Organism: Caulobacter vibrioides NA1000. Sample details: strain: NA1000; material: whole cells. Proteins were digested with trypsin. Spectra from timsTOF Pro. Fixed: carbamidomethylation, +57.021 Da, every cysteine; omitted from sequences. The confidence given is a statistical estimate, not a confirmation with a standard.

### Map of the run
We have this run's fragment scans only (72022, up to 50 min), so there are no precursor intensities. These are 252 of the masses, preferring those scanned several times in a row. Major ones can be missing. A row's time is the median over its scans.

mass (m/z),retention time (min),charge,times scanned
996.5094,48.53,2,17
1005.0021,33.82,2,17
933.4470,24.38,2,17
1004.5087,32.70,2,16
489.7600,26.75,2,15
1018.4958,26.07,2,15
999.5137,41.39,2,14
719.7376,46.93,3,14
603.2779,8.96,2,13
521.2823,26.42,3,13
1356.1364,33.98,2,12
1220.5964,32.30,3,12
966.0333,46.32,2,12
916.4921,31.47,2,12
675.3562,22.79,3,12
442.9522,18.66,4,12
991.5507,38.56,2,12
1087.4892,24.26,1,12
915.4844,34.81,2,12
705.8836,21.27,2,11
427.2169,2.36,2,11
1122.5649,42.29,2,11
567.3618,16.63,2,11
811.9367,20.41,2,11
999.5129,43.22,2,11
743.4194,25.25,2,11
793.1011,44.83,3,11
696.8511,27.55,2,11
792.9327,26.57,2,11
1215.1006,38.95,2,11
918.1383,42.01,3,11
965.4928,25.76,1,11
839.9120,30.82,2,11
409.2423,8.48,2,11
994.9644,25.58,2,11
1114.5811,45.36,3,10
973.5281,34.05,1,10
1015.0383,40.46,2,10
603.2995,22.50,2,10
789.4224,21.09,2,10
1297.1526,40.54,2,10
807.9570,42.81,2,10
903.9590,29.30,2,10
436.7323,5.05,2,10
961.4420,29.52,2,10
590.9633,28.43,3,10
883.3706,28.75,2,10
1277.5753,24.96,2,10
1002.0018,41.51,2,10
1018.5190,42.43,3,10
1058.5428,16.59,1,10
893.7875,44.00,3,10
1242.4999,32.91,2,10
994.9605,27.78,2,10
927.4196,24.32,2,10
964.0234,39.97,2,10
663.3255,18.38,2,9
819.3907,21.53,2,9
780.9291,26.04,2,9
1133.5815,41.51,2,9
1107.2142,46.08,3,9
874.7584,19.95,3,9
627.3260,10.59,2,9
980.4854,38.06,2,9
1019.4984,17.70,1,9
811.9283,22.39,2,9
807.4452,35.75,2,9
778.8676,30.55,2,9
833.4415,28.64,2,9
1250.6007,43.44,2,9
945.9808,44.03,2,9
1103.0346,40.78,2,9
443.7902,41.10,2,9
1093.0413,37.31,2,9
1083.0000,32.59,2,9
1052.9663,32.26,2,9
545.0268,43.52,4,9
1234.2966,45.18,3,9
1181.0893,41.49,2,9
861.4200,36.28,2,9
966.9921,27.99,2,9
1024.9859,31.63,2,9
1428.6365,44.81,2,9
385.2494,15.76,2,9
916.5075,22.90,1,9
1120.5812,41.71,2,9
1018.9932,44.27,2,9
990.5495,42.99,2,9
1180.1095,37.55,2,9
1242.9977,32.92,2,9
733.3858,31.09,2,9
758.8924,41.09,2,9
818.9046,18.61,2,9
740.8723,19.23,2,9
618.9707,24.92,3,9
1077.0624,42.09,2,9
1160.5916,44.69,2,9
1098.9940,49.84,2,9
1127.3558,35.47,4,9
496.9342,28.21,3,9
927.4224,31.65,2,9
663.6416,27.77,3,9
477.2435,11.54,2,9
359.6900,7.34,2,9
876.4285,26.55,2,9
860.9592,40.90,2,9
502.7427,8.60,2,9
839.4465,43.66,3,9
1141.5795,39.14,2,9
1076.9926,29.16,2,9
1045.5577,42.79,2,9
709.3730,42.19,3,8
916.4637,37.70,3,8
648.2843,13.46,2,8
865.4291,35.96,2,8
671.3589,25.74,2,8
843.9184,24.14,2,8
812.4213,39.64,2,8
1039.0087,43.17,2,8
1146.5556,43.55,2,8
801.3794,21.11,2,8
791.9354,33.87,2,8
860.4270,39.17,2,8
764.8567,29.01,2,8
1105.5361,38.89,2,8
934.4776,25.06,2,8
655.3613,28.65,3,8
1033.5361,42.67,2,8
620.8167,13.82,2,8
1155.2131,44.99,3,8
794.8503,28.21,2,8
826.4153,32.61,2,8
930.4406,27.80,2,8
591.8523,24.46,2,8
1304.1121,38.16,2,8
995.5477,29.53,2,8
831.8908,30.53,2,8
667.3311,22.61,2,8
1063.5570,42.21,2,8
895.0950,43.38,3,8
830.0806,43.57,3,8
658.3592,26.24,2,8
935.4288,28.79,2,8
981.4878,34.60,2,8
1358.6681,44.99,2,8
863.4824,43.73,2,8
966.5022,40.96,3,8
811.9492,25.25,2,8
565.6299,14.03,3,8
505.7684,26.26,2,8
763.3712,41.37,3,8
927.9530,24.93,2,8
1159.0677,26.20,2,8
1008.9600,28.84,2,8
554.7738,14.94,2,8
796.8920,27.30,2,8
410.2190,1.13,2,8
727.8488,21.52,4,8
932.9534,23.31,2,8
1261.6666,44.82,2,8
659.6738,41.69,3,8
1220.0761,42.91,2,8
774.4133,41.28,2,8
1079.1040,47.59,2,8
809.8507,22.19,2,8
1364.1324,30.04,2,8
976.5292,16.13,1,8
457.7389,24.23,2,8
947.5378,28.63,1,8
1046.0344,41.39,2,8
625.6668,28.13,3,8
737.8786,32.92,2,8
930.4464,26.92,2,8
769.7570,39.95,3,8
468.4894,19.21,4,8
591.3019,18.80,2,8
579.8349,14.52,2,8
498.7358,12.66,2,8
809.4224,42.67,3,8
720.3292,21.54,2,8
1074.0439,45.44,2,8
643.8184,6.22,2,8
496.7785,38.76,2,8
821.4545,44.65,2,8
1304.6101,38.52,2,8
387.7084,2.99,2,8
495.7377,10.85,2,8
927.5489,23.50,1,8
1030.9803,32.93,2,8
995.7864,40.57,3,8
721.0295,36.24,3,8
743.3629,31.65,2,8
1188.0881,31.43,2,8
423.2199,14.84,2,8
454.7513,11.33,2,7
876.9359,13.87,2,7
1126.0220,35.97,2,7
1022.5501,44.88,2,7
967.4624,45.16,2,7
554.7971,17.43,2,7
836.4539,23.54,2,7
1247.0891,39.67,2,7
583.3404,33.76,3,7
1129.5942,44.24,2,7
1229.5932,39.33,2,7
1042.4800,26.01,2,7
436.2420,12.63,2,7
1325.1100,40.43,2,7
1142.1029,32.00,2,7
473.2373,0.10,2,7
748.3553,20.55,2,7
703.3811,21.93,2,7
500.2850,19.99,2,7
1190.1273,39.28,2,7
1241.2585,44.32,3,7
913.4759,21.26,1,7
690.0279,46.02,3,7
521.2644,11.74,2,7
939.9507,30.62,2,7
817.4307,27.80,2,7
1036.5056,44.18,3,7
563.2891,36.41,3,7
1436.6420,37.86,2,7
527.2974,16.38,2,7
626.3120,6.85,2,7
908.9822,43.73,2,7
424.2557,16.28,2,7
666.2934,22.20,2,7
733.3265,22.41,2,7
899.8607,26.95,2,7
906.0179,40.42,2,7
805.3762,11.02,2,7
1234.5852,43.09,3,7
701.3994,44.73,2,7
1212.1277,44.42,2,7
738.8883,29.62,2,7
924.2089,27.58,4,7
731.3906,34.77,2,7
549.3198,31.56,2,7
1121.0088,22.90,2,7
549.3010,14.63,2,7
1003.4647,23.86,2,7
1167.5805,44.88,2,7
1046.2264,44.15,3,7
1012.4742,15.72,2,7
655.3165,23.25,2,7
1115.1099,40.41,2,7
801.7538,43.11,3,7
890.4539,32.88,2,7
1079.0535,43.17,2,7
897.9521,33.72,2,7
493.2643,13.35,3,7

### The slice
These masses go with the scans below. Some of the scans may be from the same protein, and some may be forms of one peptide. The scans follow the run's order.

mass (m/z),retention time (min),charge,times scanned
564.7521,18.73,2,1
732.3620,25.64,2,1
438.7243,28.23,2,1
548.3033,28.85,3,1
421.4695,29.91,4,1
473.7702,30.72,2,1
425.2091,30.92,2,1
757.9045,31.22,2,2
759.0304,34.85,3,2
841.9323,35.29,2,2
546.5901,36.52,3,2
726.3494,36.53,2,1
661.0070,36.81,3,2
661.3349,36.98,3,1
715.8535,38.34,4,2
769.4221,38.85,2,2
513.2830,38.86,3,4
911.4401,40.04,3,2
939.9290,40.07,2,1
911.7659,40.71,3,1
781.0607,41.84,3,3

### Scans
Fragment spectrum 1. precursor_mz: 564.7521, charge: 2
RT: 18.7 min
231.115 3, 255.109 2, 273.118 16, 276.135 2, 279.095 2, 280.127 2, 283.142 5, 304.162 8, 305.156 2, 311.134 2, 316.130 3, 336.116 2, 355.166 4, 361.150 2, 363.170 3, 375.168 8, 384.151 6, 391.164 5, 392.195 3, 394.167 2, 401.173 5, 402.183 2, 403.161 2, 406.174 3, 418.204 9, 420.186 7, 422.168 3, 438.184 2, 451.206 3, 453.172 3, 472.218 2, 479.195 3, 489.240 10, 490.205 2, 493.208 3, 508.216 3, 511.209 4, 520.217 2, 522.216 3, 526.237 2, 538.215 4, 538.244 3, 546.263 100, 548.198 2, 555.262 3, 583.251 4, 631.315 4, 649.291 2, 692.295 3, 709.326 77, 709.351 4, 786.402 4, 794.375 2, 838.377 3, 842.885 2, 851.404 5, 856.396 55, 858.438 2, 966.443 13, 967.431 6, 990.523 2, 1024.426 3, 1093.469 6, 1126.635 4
Assignment: SGQFYGANER - 90%
Protein: Glutathione S-transferase (CCNA_02516, A0A0H3CAQ4)
Interpreted peaks:
y2: 304.16
y3: 418.20
y4: 489.24
y5: 546.26
y6: 709.33
y6 2+: 355.17
y7: 856.40
b3: 273.12
b4: 420.19
b5: 583.25
y3-NH3: 401.17
y4-NH3: 472.22
y6-NH3: 692.30
y7-H2O: 838.38
y8-H2O: 966.44
y8-NH3: 967.43
b3-H2O: 255.11
b4-NH3: 403.16
a4: 392.20
QF internal: 276.14
YGAN internal: 406.17
Likely also present: YDGYQVDNR, charge 2, m/z 565.25; its peaks: b2 279.10, b3 336.12, y5 631.32, y6 794.38, y7 851.40

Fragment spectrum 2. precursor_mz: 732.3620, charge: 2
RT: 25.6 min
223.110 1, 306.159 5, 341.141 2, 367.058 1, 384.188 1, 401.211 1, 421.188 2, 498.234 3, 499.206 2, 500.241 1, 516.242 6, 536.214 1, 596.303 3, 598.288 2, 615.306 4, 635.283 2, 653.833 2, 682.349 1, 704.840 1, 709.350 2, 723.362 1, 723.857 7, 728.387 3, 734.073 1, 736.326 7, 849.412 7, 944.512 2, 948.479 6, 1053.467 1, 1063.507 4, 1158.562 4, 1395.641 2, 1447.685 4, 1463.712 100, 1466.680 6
Assignment: TGNKDVITVDDMR - 99%
Protein: Adenosylhomocysteinase (ahcY, Q9ABH0)
Interpreted peaks:
y2: 306.16
y3: 421.19
y4: 536.21
y5: 635.28
y6: 736.33
y7: 849.41
y8: 948.48
y9: 1063.51
y10 2+: 596.30
b4: 401.21
b5: 516.24
b6: 615.31
b7: 728.39
b11: 1158.56
b4-NH3: 384.19
b5-H2O: 498.23
b5-NH3: 499.21
b6-NH3: 598.29
precursor-H2O 2+: 723.36
precursor-NH3 2+: 723.86
precursor: 1463.71

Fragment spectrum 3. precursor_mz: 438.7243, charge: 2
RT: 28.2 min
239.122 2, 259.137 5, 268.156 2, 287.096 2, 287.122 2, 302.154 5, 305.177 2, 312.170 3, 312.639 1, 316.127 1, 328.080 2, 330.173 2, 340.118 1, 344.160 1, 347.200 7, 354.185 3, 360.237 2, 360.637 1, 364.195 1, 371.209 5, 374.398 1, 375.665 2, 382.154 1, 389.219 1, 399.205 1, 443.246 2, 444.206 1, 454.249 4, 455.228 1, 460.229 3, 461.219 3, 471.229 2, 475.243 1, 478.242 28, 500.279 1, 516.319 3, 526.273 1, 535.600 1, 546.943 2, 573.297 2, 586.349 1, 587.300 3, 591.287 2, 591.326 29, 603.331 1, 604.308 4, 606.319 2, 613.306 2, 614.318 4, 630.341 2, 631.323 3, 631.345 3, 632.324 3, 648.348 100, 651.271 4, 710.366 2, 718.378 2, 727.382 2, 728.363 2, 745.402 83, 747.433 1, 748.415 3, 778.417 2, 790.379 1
Assignment: MPGLMATR - 99%
Protein: Adenosylhomocysteinase (ahcY, Q9ABH0)
Interpreted peaks:
y3: 347.20
y4: 478.24
y5: 591.33
y6: 648.35
y7: 745.40
b4: 399.21
y2-NH3: 259.14
y3-NH3: 330.17
y4-H2O: 460.23
y4-NH3: 461.22
y6-H2O: 630.34
y6-NH3: 631.32
y7-H2O 2+: 364.20
a4: 371.21
GLM internal: 302.15

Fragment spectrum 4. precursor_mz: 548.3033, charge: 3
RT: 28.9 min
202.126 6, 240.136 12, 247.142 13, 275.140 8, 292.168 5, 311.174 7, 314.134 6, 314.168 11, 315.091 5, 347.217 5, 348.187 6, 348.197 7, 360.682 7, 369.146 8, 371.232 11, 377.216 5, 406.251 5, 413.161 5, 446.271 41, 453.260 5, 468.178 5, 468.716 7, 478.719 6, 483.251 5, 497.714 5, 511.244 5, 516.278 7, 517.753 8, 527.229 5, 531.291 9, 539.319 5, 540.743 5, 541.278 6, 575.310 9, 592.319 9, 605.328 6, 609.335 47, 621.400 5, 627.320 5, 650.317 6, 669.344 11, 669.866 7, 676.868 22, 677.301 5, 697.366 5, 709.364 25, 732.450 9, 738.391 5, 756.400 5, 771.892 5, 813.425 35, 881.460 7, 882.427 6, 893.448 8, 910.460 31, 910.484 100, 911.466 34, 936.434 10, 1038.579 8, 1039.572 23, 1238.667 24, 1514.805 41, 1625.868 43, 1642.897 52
Assignment: KYLAEKPGFYSAIR - 99%
Protein: Adenosylhomocysteinase (ahcY, Q9ABH0)
Interpreted peaks:
y4: 446.27
y5: 609.34
y6: 756.40
y7: 813.43
y8: 910.48
y9: 1038.58
y11: 1238.67
y13: 1514.81
b2: 292.17
b5: 605.33
y5-NH3: 592.32
y6-H2O: 738.39
y8-NH3: 893.45
y10-H2O 2+: 575.31
b2-NH3: 275.14
b12-H2O 2+: 669.34
precursor: 1642.90

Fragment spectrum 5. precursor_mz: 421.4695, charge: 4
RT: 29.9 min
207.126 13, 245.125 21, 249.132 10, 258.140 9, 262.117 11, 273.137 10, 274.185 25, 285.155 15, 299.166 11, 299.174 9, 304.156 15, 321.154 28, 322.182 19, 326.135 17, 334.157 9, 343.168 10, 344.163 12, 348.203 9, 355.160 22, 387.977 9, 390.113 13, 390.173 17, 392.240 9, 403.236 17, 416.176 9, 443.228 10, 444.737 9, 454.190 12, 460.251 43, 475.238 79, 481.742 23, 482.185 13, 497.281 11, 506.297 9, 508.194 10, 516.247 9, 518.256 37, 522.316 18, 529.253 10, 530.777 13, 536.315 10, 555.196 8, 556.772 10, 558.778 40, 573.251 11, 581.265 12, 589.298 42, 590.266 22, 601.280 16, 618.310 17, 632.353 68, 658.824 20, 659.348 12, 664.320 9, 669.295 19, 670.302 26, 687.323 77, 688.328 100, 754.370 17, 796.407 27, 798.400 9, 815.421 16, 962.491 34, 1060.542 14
Assignment: IGVPEAGPFKPDHYR - 99%
Protein: Adenosylhomocysteinase (ahcY, Q9ABH0)
Interpreted peaks:
y3: 475.24
y4: 590.27
y5: 687.32
y5 2+: 344.16
y6: 815.42
y7: 962.49
y7 2+: 481.74
y9 2+: 558.78
y11 2+: 658.82
y2-NH3: 321.15
y4-NH3: 573.25
y5-NH3: 670.30
y6-NH3: 798.40
PEAG internal: 355.16

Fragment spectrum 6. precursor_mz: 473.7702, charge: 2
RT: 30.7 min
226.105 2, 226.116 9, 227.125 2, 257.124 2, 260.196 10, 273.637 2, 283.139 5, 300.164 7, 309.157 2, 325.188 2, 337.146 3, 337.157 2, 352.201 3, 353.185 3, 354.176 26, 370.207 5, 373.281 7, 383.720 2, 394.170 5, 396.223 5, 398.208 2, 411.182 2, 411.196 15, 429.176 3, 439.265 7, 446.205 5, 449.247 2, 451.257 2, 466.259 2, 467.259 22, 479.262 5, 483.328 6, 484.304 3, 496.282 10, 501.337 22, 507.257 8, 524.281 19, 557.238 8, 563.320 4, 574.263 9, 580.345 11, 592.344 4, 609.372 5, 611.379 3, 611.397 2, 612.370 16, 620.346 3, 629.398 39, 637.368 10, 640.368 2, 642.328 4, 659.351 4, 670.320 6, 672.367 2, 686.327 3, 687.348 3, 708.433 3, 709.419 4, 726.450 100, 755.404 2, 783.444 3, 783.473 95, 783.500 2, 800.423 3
Assignment: YGPQQILK - 99%
Protein: Adenosylhomocysteinase (ahcY, Q9ABH0)
Interpreted peaks:
y2: 260.20
y3: 373.28
y4: 501.34
y5: 629.40
y6: 726.45
y7: 783.47
b4: 446.21
b5: 574.26
b6: 687.35
b7: 800.42
y4-H2O: 483.33
y5-NH3: 612.37
y6-NH3: 709.42
b4-NH3: 429.18
b5-NH3: 557.24
b6-NH3: 670.32
a6: 659.35
PQ internal: 226.12
QQ internal: 257.12
GPQ internal: 283.14
PQQ internal: 354.18
QQI internal: 370.21
GPQQ internal: 411.20
PQQI internal: 467.26
PQQIL internal: 580.35

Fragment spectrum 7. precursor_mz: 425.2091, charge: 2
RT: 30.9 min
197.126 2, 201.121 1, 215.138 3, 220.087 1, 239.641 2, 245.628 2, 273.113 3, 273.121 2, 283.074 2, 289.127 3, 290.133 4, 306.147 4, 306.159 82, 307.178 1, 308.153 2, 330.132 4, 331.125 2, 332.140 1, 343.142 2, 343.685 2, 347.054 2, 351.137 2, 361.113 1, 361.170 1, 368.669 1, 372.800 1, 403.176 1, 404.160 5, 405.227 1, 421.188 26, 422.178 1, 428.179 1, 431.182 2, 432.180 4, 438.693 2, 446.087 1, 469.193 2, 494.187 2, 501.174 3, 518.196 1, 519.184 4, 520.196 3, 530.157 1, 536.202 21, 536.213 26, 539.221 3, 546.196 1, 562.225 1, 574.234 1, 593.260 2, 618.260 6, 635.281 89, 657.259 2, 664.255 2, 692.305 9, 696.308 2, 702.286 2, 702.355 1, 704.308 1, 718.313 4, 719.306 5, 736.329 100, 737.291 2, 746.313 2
Compared with scan 2, the neutral mass is about 614.31 Da lighter. The peaks in common include that scan's y2, y3, y4, y5 and y6.
Assignment: ITVDDMR - 99%
Protein: Adenosylhomocysteinase (ahcY, Q9ABH0)
Interpreted peaks:
y2: 306.16
y3: 421.19
y4: 536.21
y5: 635.28
y6: 736.33
y6 2+: 368.67
b2: 215.14
y3-H2O: 403.18
y3-NH3: 404.16
y4-NH3: 519.18
y5-NH3: 618.26
y6-H2O: 718.31
y6-NH3: 719.31
b2-H2O: 197.13
VDD internal: 330.13

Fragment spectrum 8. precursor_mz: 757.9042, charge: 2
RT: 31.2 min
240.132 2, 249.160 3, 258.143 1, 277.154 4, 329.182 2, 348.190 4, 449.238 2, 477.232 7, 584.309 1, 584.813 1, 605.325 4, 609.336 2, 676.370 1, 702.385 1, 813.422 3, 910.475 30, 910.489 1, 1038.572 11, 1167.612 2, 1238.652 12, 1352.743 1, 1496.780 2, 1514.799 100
Compared with scan 4, this peptide measures about 128.09 Da lighter. Recurring here: that scan's y5, y7, y8, y9 and y11. Shifted by that mass: scan 4's b5 to 477.23 (b4 here).
Assignment: YLAEKPGFYSAIR - 99%
Protein: Adenosylhomocysteinase (ahcY, Q9ABH0)
Interpreted peaks:
y5: 609.34
y7: 813.42
y8: 910.48
y9: 1038.57
y10: 1167.61
y10 2+: 584.31
y11: 1238.65
y12 2+: 676.37
b2: 277.15
b3: 348.19
b4: 477.23
b5: 605.33
b6: 702.39
a2: 249.16
a4: 449.24
precursor: 1514.80
EK-H2O internal: 240.13
EK internal: 258.14
AEK internal: 329.18
y10 2+ isotope: 584.81

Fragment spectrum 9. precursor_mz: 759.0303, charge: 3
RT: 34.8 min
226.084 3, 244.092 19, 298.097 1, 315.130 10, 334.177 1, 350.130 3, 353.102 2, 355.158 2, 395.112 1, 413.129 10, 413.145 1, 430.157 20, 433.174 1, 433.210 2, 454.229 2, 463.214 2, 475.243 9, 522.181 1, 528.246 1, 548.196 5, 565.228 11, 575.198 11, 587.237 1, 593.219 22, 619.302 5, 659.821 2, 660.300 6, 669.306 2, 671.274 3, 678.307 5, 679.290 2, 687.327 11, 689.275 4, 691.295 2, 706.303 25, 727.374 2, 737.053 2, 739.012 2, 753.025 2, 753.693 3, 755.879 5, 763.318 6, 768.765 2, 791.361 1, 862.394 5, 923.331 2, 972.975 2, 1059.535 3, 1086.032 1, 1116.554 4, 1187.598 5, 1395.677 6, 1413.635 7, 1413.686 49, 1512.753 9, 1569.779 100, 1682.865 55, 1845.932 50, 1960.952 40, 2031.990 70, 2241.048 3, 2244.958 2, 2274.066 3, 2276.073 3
Assignment: DQADYIGVPEAGPFKPDHYR - 99%
Protein: Adenosylhomocysteinase (ahcY, Q9ABH0)
Interpreted peaks:
y3: 475.24
y5: 687.33
y8: 1059.54
y9: 1116.55
y10: 1187.60
y12: 1413.69
y13: 1512.75
y14: 1569.78
y15: 1682.87
y16: 1845.93
y17: 1960.95
y18: 2031.99
b2: 244.09
b3: 315.13
b4: 430.16
b5: 593.22
b6: 706.30
b7: 763.32
b8: 862.39
y5-H2O: 669.31
y12-H2O: 1395.68
b2-H2O: 226.08
b4-NH3: 413.13
b6-NH3: 689.28
a5: 565.23
a6: 678.31
precursor-H2O 3+: 753.03
YIG internal: 334.18
PEAG internal: 355.16

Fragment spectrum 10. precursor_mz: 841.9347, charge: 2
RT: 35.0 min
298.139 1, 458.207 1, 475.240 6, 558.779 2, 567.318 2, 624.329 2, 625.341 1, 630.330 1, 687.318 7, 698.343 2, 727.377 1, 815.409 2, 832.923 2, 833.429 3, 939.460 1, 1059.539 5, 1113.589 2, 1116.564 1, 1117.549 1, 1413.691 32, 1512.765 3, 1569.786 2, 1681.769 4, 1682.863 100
Same neutral mass as scan 5, in a different charge state, but 5 min later. Shared peaks include that scan's y3, y5, y6 and y9 2+.
Assignment: IGVPEAGPFKPDHYR - 99%
Protein: Adenosylhomocysteinase (ahcY, Q9ABH0)
Interpreted peaks:
y3: 475.24
y5: 687.32
y6: 815.41
y8: 1059.54
y9: 1116.56
y9 2+: 558.78
y12: 1413.69
y13: 1512.77
y14: 1569.79
b6: 567.32
b7: 624.33
y3-NH3: 458.21
y12-H2O 2+: 698.34
precursor-H2O 2+: 832.92
precursor-NH3 2+: 833.43
precursor: 1682.86
PEA internal: 298.14

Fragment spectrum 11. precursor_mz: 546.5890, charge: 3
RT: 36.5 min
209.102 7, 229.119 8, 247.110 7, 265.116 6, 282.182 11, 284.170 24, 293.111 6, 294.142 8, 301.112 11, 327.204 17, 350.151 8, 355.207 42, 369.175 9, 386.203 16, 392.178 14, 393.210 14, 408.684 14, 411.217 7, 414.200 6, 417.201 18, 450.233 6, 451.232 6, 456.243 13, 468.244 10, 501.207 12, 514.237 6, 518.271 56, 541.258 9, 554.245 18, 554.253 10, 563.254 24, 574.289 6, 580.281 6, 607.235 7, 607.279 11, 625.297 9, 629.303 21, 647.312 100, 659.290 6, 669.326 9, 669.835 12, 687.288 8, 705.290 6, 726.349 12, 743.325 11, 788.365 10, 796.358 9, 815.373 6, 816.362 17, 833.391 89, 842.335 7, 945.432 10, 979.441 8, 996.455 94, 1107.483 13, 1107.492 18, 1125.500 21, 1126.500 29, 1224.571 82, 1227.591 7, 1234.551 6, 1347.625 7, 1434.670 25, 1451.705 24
Assignment: GENLVEYWEYAHK - 99%
Protein: Adenosylhomocysteinase (ahcY, Q9ABH0)
Interpreted peaks:
y2: 284.17
y3: 355.21
y4: 518.27
y5: 647.31
y6: 833.39
y6 2+: 417.20
y7: 996.46
y8: 1125.50
y8 2+: 563.25
y9: 1224.57
y10 2+: 669.33
y11: 1451.71
y11 2+: 726.35
b3: 301.11
b4: 414.20
y5-H2O: 629.30
y6-H2O: 815.37
y6-NH3: 816.36
y6-NH3 2+: 408.68
y7-NH3: 979.44
y8-H2O: 1107.49
y8-H2O 2+: 554.25
y11-NH3: 1434.67
a4: 386.20
AH internal: 209.10
VE internal: 229.12
EY-CO internal: 265.12
EY internal: 293.11
NLV internal: 327.20
YW internal: 350.15
VEY internal: 392.18
ENLV internal: 456.24
EYAH internal: 501.21
y8 isotope: 1126.50

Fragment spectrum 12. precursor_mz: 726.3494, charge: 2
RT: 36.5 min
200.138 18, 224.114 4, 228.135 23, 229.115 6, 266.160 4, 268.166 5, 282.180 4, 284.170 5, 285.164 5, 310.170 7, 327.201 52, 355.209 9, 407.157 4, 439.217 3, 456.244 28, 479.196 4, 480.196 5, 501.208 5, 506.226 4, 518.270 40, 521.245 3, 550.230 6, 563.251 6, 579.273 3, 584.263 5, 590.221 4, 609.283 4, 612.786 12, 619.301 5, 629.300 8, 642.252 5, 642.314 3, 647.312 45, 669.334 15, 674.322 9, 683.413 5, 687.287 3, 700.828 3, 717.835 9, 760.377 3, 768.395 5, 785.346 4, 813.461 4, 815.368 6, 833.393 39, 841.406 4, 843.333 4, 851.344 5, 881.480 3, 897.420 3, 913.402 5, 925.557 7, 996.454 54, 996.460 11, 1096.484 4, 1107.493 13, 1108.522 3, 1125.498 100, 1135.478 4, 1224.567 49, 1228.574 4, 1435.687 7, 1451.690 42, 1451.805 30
Against scan 11, this peptide measures about 186.06 Da lighter. Shared peaks include that scan's y4, y5, y6, y7, y8, y8 2+, y9 and y10 2+. Shifted by that mass: that scan's b4 to 228.14 (b2 here).
Assignment: NLVEYWEYAHK - 99%
Protein: Adenosylhomocysteinase (ahcY, Q9ABH0)
Interpreted peaks:
y2: 284.17
y3: 355.21
y4: 518.27
y5: 647.31
y6: 833.39
y7: 996.46
y8: 1125.50
y8 2+: 563.25
y9: 1224.57
y9 2+: 612.79
y10 2+: 669.33
b2: 228.14
b3: 327.20
b4: 456.24
b5: 619.30
y2-H2O: 266.16
y5-H2O: 629.30
y8-H2O: 1107.49
b4-NH3: 439.22
a2: 200.14
precursor-NH3 2+: 717.84
precursor: 1451.69
VE internal: 229.12
EYAH internal: 501.21
WEYA internal: 550.23
YWEY internal: 642.25

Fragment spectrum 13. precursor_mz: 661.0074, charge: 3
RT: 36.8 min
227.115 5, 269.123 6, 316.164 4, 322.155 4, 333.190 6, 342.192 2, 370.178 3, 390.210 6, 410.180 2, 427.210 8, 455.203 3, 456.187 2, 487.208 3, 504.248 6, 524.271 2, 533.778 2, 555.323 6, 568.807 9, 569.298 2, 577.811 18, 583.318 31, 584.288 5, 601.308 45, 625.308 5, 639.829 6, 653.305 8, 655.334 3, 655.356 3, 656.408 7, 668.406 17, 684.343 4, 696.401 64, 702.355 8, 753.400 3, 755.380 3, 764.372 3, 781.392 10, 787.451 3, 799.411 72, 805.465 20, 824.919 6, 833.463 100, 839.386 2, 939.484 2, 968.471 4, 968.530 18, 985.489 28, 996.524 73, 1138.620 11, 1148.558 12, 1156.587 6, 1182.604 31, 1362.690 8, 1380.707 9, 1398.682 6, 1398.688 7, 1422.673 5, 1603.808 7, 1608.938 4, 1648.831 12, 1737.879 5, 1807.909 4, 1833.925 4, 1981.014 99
Assignment: SRPIELHYWPTPNGWK - 99%
Protein: Glutathione S-transferase (CCNA_02516, A0A0H3CAQ4)
Interpreted peaks:
y2: 333.19
y3: 390.21
y4: 504.25
y5: 601.31
y6: 702.36
y7: 799.41
y8: 985.49
y9: 1148.56
y11: 1398.69
y12 2+: 764.37
y14: 1737.88
b5: 583.32
b6: 696.40
b7: 833.46
b8: 996.52
b9: 1182.60
b11: 1380.71
b14: 1648.83
b14 2+: 824.92
y2-NH3: 316.16
y5-NH3: 584.29
y6-H2O: 684.34
y7-H2O: 781.39
y8-NH3: 968.47
b2-NH3: 227.12
b11-H2O: 1362.69
a5: 555.32
a6: 668.41
a7: 805.47
a8: 968.53
precursor-NH3 3+: 655.33
precursor: 1981.01
PNG internal: 269.12
PNGW internal: 455.20
HYW internal: 487.21
PTPNGW internal: 653.31

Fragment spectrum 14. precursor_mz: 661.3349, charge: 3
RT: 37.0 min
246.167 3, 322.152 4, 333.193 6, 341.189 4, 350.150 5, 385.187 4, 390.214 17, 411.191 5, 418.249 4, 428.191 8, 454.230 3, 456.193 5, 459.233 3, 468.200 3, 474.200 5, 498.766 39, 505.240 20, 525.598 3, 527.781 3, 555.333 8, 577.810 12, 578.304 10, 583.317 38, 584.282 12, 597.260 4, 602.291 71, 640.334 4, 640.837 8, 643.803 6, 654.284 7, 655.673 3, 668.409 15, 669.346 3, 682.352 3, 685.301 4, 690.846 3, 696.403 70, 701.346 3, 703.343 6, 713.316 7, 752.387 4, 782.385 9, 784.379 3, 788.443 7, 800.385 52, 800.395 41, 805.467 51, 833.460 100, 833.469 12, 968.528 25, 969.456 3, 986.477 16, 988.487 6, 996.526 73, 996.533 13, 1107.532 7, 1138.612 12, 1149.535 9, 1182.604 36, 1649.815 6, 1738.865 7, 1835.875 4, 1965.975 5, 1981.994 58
Relative to scan 13, this peptide measures about 0.98 Da heavier. Shared peaks include that scan's b5, b6, b7, b8, b9, y2 and y3. Moved by the same mass: that scan's b14 to 1649.82, y4 to 505.24, y5 to 602.29, y6 to 703.34, y7 to 800.40.
Assignment: SRPIELHYWPTPN[+0.9840]GWK - 99%
Protein: Glutathione S-transferase (CCNA_02516, A0A0H3CAQ4)
Interpreted peaks:
y2: 333.19
y3: 390.21
y4: 505.24
y5: 602.29
y6: 703.34
y7: 800.40
y8: 986.48
y9: 1149.54
y10 2+: 643.80
y14: 1738.87
b3: 341.19
b5: 583.32
b6: 696.40
b7: 833.46
b8: 996.53
b8 2+: 498.77
b9: 1182.60
b10 2+: 640.33
b11 2+: 690.85
b14: 1649.82
b15: 1835.88
y7-H2O: 782.39
y8-NH3: 969.46
b11-NH3 2+: 682.35
a6: 668.41
a7: 805.47
a8: 968.53
precursor: 1981.99
YW-CO internal: 322.15
YW internal: 350.15
WPT internal: 385.19
PTPN[+0.9840]GW internal: 654.28

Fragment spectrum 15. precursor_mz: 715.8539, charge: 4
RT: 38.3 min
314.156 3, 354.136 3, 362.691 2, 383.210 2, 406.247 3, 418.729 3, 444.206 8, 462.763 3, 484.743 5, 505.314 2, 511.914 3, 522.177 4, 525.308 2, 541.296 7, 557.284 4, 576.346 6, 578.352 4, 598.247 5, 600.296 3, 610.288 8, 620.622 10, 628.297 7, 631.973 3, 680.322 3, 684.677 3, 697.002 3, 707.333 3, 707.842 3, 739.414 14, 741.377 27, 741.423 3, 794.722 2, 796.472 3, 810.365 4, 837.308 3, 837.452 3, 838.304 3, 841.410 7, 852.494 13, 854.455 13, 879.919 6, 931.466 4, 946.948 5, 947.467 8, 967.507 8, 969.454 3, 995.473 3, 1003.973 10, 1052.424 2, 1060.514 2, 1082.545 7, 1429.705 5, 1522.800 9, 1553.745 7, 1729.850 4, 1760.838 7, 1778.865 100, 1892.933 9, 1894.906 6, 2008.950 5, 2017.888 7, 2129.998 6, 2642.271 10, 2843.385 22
Assignment: AEKDPSILNNPQNEEEEALYAVMKK - 99%
Protein: Adenosylhomocysteinase (ahcY, Q9ABH0)
Interpreted peaks:
y3: 406.25
y4: 505.31
y5: 576.35
y6: 739.41
y7: 852.49
y13: 1553.75
y14 2+: 841.41
y15: 1778.87
y16: 1892.93
y16 2+: 946.95
y17 2+: 1003.97
y18 2+: 1060.51
b4: 444.21
b6: 628.30
b7: 741.38
b8: 854.46
b10: 1082.55
b17 2+: 969.45
y15-H2O: 1760.84
y17-NH3 2+: 995.47
y23-H2O: 2642.27
b6-H2O: 610.29
b8-NH3: 837.45
b8-H2O 2+: 418.73
a6: 600.30
PQNEE internal: 598.25

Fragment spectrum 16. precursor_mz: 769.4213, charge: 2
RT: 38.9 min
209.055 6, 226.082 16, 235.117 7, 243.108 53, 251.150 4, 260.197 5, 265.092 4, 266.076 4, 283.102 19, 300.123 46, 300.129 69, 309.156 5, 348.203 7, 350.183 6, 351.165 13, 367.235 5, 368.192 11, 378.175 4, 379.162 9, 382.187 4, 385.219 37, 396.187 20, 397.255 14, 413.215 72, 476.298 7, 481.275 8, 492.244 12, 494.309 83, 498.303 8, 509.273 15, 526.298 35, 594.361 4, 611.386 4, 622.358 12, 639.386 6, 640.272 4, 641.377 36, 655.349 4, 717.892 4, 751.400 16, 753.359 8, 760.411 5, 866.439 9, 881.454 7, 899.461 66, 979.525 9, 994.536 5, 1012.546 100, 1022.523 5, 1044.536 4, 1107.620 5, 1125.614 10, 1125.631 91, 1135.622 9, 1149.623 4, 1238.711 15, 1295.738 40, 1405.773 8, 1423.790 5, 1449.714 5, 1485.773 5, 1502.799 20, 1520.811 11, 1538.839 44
Assignment: NQGIILEEFPHLK - 99%
Protein: Glutathione S-transferase (CCNA_02516, A0A0H3CAQ4)
Interpreted peaks:
y2: 260.20
y3: 397.26
y4: 494.31
y5: 641.38
y7: 899.46
y8: 1012.55
y9: 1125.63
y10: 1238.71
y11: 1295.74
y12: 1423.79
b2: 243.11
b3: 300.13
b4: 413.22
b5: 526.30
b6: 639.39
b9: 1044.54
y4-H2O: 476.30
y7-H2O: 881.45
y8-H2O: 994.54
y9-H2O: 1107.62
y12-H2O: 1405.77
b2-NH3: 226.08
b3-NH3: 283.10
b4-NH3: 396.19
b5-NH3: 509.27
b6-NH3: 622.36
b7-NH3: 751.40
a4: 385.22
a5: 498.30
a6: 611.39
precursor-H2O 2+: 760.41
PH internal: 235.12
HL internal: 251.15
PHL internal: 348.20
FPH internal: 382.19

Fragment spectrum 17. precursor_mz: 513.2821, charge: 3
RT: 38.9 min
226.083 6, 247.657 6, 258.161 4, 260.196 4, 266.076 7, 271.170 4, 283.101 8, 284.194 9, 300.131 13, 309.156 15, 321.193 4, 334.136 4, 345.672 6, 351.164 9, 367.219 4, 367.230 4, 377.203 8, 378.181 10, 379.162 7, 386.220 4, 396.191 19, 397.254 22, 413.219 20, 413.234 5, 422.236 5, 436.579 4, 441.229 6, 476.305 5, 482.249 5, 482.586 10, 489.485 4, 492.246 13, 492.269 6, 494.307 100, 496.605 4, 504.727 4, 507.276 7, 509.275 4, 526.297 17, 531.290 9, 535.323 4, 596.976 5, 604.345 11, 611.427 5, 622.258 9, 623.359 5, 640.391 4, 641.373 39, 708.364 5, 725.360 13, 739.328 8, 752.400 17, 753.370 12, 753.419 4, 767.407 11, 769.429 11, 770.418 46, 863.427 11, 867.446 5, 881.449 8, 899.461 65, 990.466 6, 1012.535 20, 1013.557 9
The same neutral mass as scan 16, at another charge and at about the same time. Recurring here: that scan's b4, b5, y2, y3, y4, y5, y7 and y8.
Assignment: NQGIILEEFPHLK - 99%
Protein: Glutathione S-transferase (CCNA_02516, A0A0H3CAQ4)
Interpreted peaks:
y2: 260.20
y3: 397.25
y4: 494.31
y4 2+: 247.66
y5: 641.37
y5 2+: 321.19
y6: 770.42
y7: 899.46
y8: 1012.54
b3: 300.13
b4: 413.22
b5: 526.30
y6-H2O: 752.40
y6-NH3 2+: 377.20
y7-H2O: 881.45
y7-H2O 2+: 441.23
b2-NH3: 226.08
b3-NH3: 283.10
b4-NH3: 396.19
b5-NH3: 509.28
precursor-H2O 3+: 507.28
GII internal: 284.19

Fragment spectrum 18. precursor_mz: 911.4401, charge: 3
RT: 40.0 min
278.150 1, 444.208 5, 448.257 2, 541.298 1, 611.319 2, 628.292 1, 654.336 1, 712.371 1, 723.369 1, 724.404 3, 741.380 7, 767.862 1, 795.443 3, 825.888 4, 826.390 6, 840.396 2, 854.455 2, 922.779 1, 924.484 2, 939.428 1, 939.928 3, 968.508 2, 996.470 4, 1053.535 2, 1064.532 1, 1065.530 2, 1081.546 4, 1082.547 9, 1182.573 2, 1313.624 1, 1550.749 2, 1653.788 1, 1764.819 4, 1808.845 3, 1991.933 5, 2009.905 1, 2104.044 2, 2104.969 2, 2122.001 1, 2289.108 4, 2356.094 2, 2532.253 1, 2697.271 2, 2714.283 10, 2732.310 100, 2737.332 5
Against scan 15, this peptide measures about 128.09 Da lighter. Shared peaks include scan 15's b4, b6, b7, b8 and b10. Shifted by that mass, divided by the ion's charge: scan 15's y5 to 448.26 (y4 here), y6 to 611.32 (y5 here), y7 to 724.40 (y6 here), y16 to 1764.82 (y15 here), y17 2+ to 939.93 (y16 2+ here).
Assignment: AEKDPSILNNPQNEEEEALYAVMK - 99%
Protein: Adenosylhomocysteinase (ahcY, Q9ABH0)
Interpreted peaks:
y2: 278.15
y4: 448.26
y5: 611.32
y6: 724.40
y7: 795.44
y8: 924.48
y9: 1053.54
y10: 1182.57
y14 2+: 825.89
y15: 1764.82
y16 2+: 939.93
y17: 1991.93
y17 2+: 996.47
y20: 2289.11
y22: 2532.25
b4: 444.21
b6: 628.29
b7: 741.38
b8: 854.46
b9: 968.51
b10: 1082.55
b12 2+: 654.34
b14: 1550.75
b15 2+: 840.40
b16: 1808.85
b19: 2122.00
b21: 2356.09
b7-H2O: 723.37
b10-H2O: 1064.53
b10-NH3: 1065.53
b19-NH3: 2104.97
precursor: 2732.31
y14 2+ isotope: 826.39

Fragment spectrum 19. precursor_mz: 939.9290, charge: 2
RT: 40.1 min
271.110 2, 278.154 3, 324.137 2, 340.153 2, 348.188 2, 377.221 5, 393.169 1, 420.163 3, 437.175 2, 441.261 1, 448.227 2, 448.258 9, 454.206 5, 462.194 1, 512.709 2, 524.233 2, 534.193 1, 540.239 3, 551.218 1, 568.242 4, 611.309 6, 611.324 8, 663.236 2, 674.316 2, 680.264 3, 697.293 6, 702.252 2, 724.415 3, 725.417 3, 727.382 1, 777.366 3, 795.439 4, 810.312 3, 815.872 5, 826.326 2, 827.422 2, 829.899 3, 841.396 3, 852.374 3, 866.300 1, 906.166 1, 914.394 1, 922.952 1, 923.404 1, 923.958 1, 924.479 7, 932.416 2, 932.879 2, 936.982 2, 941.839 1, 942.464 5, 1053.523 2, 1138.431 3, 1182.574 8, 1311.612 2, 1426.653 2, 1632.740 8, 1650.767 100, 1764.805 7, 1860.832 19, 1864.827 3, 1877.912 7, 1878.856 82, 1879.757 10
Against scan 18, this peptide measures about 853.46 Da lighter. Recurring here: that scan's y4, y5, y6, y7, y8, y9, y10 and y15. Shifted by that mass: that scan's b14 to 697.29 (b6 here).
Assignment: NNPQNEEEEALYAVMK - 99%
Protein: Adenosylhomocysteinase (ahcY, Q9ABH0)
Interpreted peaks:
y2: 278.15
y3: 377.22
y4: 448.26
y5: 611.32
y6: 724.42
y7: 795.44
y8: 924.48
y9: 1053.52
y10: 1182.57
y11: 1311.61
y13 2+: 777.37
y14: 1650.77
y15: 1764.81
b4: 454.21
b5: 568.24
b6: 697.29
b7: 826.33
y14-H2O: 1632.74
b4-NH3: 437.18
b5-NH3: 551.22
b6-NH3: 680.26
b10-NH3: 1138.43
precursor: 1878.86

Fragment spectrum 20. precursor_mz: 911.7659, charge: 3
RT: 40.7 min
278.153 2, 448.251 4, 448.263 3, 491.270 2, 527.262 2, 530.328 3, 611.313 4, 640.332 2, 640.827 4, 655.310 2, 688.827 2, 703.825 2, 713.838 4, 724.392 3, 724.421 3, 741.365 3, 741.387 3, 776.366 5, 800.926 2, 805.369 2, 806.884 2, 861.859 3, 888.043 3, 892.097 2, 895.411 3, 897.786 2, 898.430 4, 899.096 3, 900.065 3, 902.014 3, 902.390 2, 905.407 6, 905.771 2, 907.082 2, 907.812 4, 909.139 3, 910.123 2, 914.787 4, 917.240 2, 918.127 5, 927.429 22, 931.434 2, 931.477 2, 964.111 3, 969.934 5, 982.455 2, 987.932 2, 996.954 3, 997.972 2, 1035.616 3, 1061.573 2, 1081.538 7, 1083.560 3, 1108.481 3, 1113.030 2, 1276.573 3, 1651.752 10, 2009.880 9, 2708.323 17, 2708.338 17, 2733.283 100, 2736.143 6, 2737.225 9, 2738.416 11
Assignment: AEKDPSILNNPQN[+0.9840]EEEEALYAVMK - 40% or AEKDPSILNNPQ[+0.9840]NEEEEALYAVMK - 40% or anything else - 20%
Protein: Adenosylhomocysteinase (ahcY, Q9ABH0), if the peptide is right
Interpreted peaks under the best match:
y2: 278.15
y4: 448.26
y5: 611.31
y6: 724.39
y9 2+: 527.26
y12 2+: 713.84
y14: 1651.75
y17 2+: 996.95
b7: 741.39
b14 2+: 776.37
b16 2+: 905.41
b17 2+: 969.93
b18: 2009.88
y16-H2O 2+: 931.43
precursor-H2O 3+: 905.77
precursor: 2733.28

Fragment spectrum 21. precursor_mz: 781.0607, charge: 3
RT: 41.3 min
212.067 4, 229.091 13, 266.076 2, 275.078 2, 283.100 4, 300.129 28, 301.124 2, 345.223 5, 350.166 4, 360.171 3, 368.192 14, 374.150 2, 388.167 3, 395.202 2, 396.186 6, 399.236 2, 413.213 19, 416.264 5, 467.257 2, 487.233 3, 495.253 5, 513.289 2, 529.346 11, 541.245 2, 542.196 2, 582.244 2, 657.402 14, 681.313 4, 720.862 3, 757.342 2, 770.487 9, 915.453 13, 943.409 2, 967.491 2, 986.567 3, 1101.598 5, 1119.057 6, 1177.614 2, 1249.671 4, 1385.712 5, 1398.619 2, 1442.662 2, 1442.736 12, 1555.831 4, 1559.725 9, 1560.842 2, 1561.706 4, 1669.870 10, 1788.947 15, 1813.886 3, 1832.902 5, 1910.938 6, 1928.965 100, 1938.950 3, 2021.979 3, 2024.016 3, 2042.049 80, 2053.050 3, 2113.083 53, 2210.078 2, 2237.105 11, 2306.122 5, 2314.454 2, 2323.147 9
Assignment: NNAIVCNIGHFDSEIQIAGLR - 99%
Protein: Adenosylhomocysteinase (ahcY, Q9ABH0)
Interpreted peaks:
y3: 345.22
y4: 416.26
y5: 529.35
y6: 657.40
y7: 770.49
y9: 986.57
y10: 1101.60
y12: 1385.71
y13: 1442.74
y14: 1555.83
y15: 1669.87
y16 2+: 915.45
y17: 1928.97
y18: 2042.05
y19: 2113.08
b2: 229.09
b3: 300.13
b4: 413.21
b13: 1442.66
y4-NH3: 399.24
y17-H2O: 1910.94
y18-H2O: 2024.02
y20-NH3: 2210.08
b2-NH3: 212.07
b3-NH3: 283.10
b4-H2O: 395.20
b4-NH3: 396.19
b5-NH3: 495.25
VCN internal: 374.15
CNI internal: 388.17
IVCN internal: 487.23

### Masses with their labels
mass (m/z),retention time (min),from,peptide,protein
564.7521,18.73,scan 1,SGQFYGANER,Glutathione S-transferase (A0A0H3CAQ4)
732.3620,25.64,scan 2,TGNKDVITVDDMR,ahcY
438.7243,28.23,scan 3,MPGLMATR,ahcY
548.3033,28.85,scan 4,KYLAEKPGFYSAIR,ahcY
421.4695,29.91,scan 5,IGVPEAGPFKPDHYR,ahcY
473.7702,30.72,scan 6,YGPQQILK,ahcY
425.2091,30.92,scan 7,ITVDDMR,ahcY
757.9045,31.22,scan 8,YLAEKPGFYSAIR,ahcY
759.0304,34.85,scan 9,DQADYIGVPEAGPFKPDHYR,ahcY
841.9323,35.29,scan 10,IGVPEAGPFKPDHYR,ahcY
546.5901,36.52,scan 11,GENLVEYWEYAHK,ahcY
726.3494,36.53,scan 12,NLVEYWEYAHK,ahcY
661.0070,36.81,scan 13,SRPIELHYWPTPNGWK,Glutathione S-transferase (A0A0H3CAQ4)
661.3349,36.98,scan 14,SRPIELHYWPTPN[+0.9840]GWK,Glutathione S-transferase (A0A0H3CAQ4)
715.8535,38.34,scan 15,AEKDPSILNNPQNEEEEALYAVMKK,ahcY
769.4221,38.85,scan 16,NQGIILEEFPHLK,Glutathione S-transferase (A0A0H3CAQ4)
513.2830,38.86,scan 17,NQGIILEEFPHLK,Glutathione S-transferase (A0A0H3CAQ4)
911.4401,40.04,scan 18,AEKDPSILNNPQNEEEEALYAVMK,ahcY
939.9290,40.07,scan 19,NNPQNEEEEALYAVMK,ahcY
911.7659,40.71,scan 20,AEKDPSILNNPQN[+0.9840]EEEEALYAVMK (only a guess),"ahcY, if the peptide is right"
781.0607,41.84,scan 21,NNAIVCNIGHFDSEIQIAGLR,ahcY

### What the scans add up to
- Scans 1, 13, 14, 16 and 17: 3 peptides of Glutathione S-transferase (CCNA_02516, A0A0H3CAQ4). These scans cover residues 2-17, 85-94 and 182-194 of its 241 residues.
- Scans 2, 3, 4, 5, 6, 7, 8, 9, 10, 11, 12, 15, 18, 19 and 21: 14 peptides of Adenosylhomocysteinase (ahcY, Q9ABH0). These scans cover residues 26-33, 36-43, 101-113, 143-180, 309-321, 325-345 and 443-462 of its 463 residues. Scan 20 may belong here too.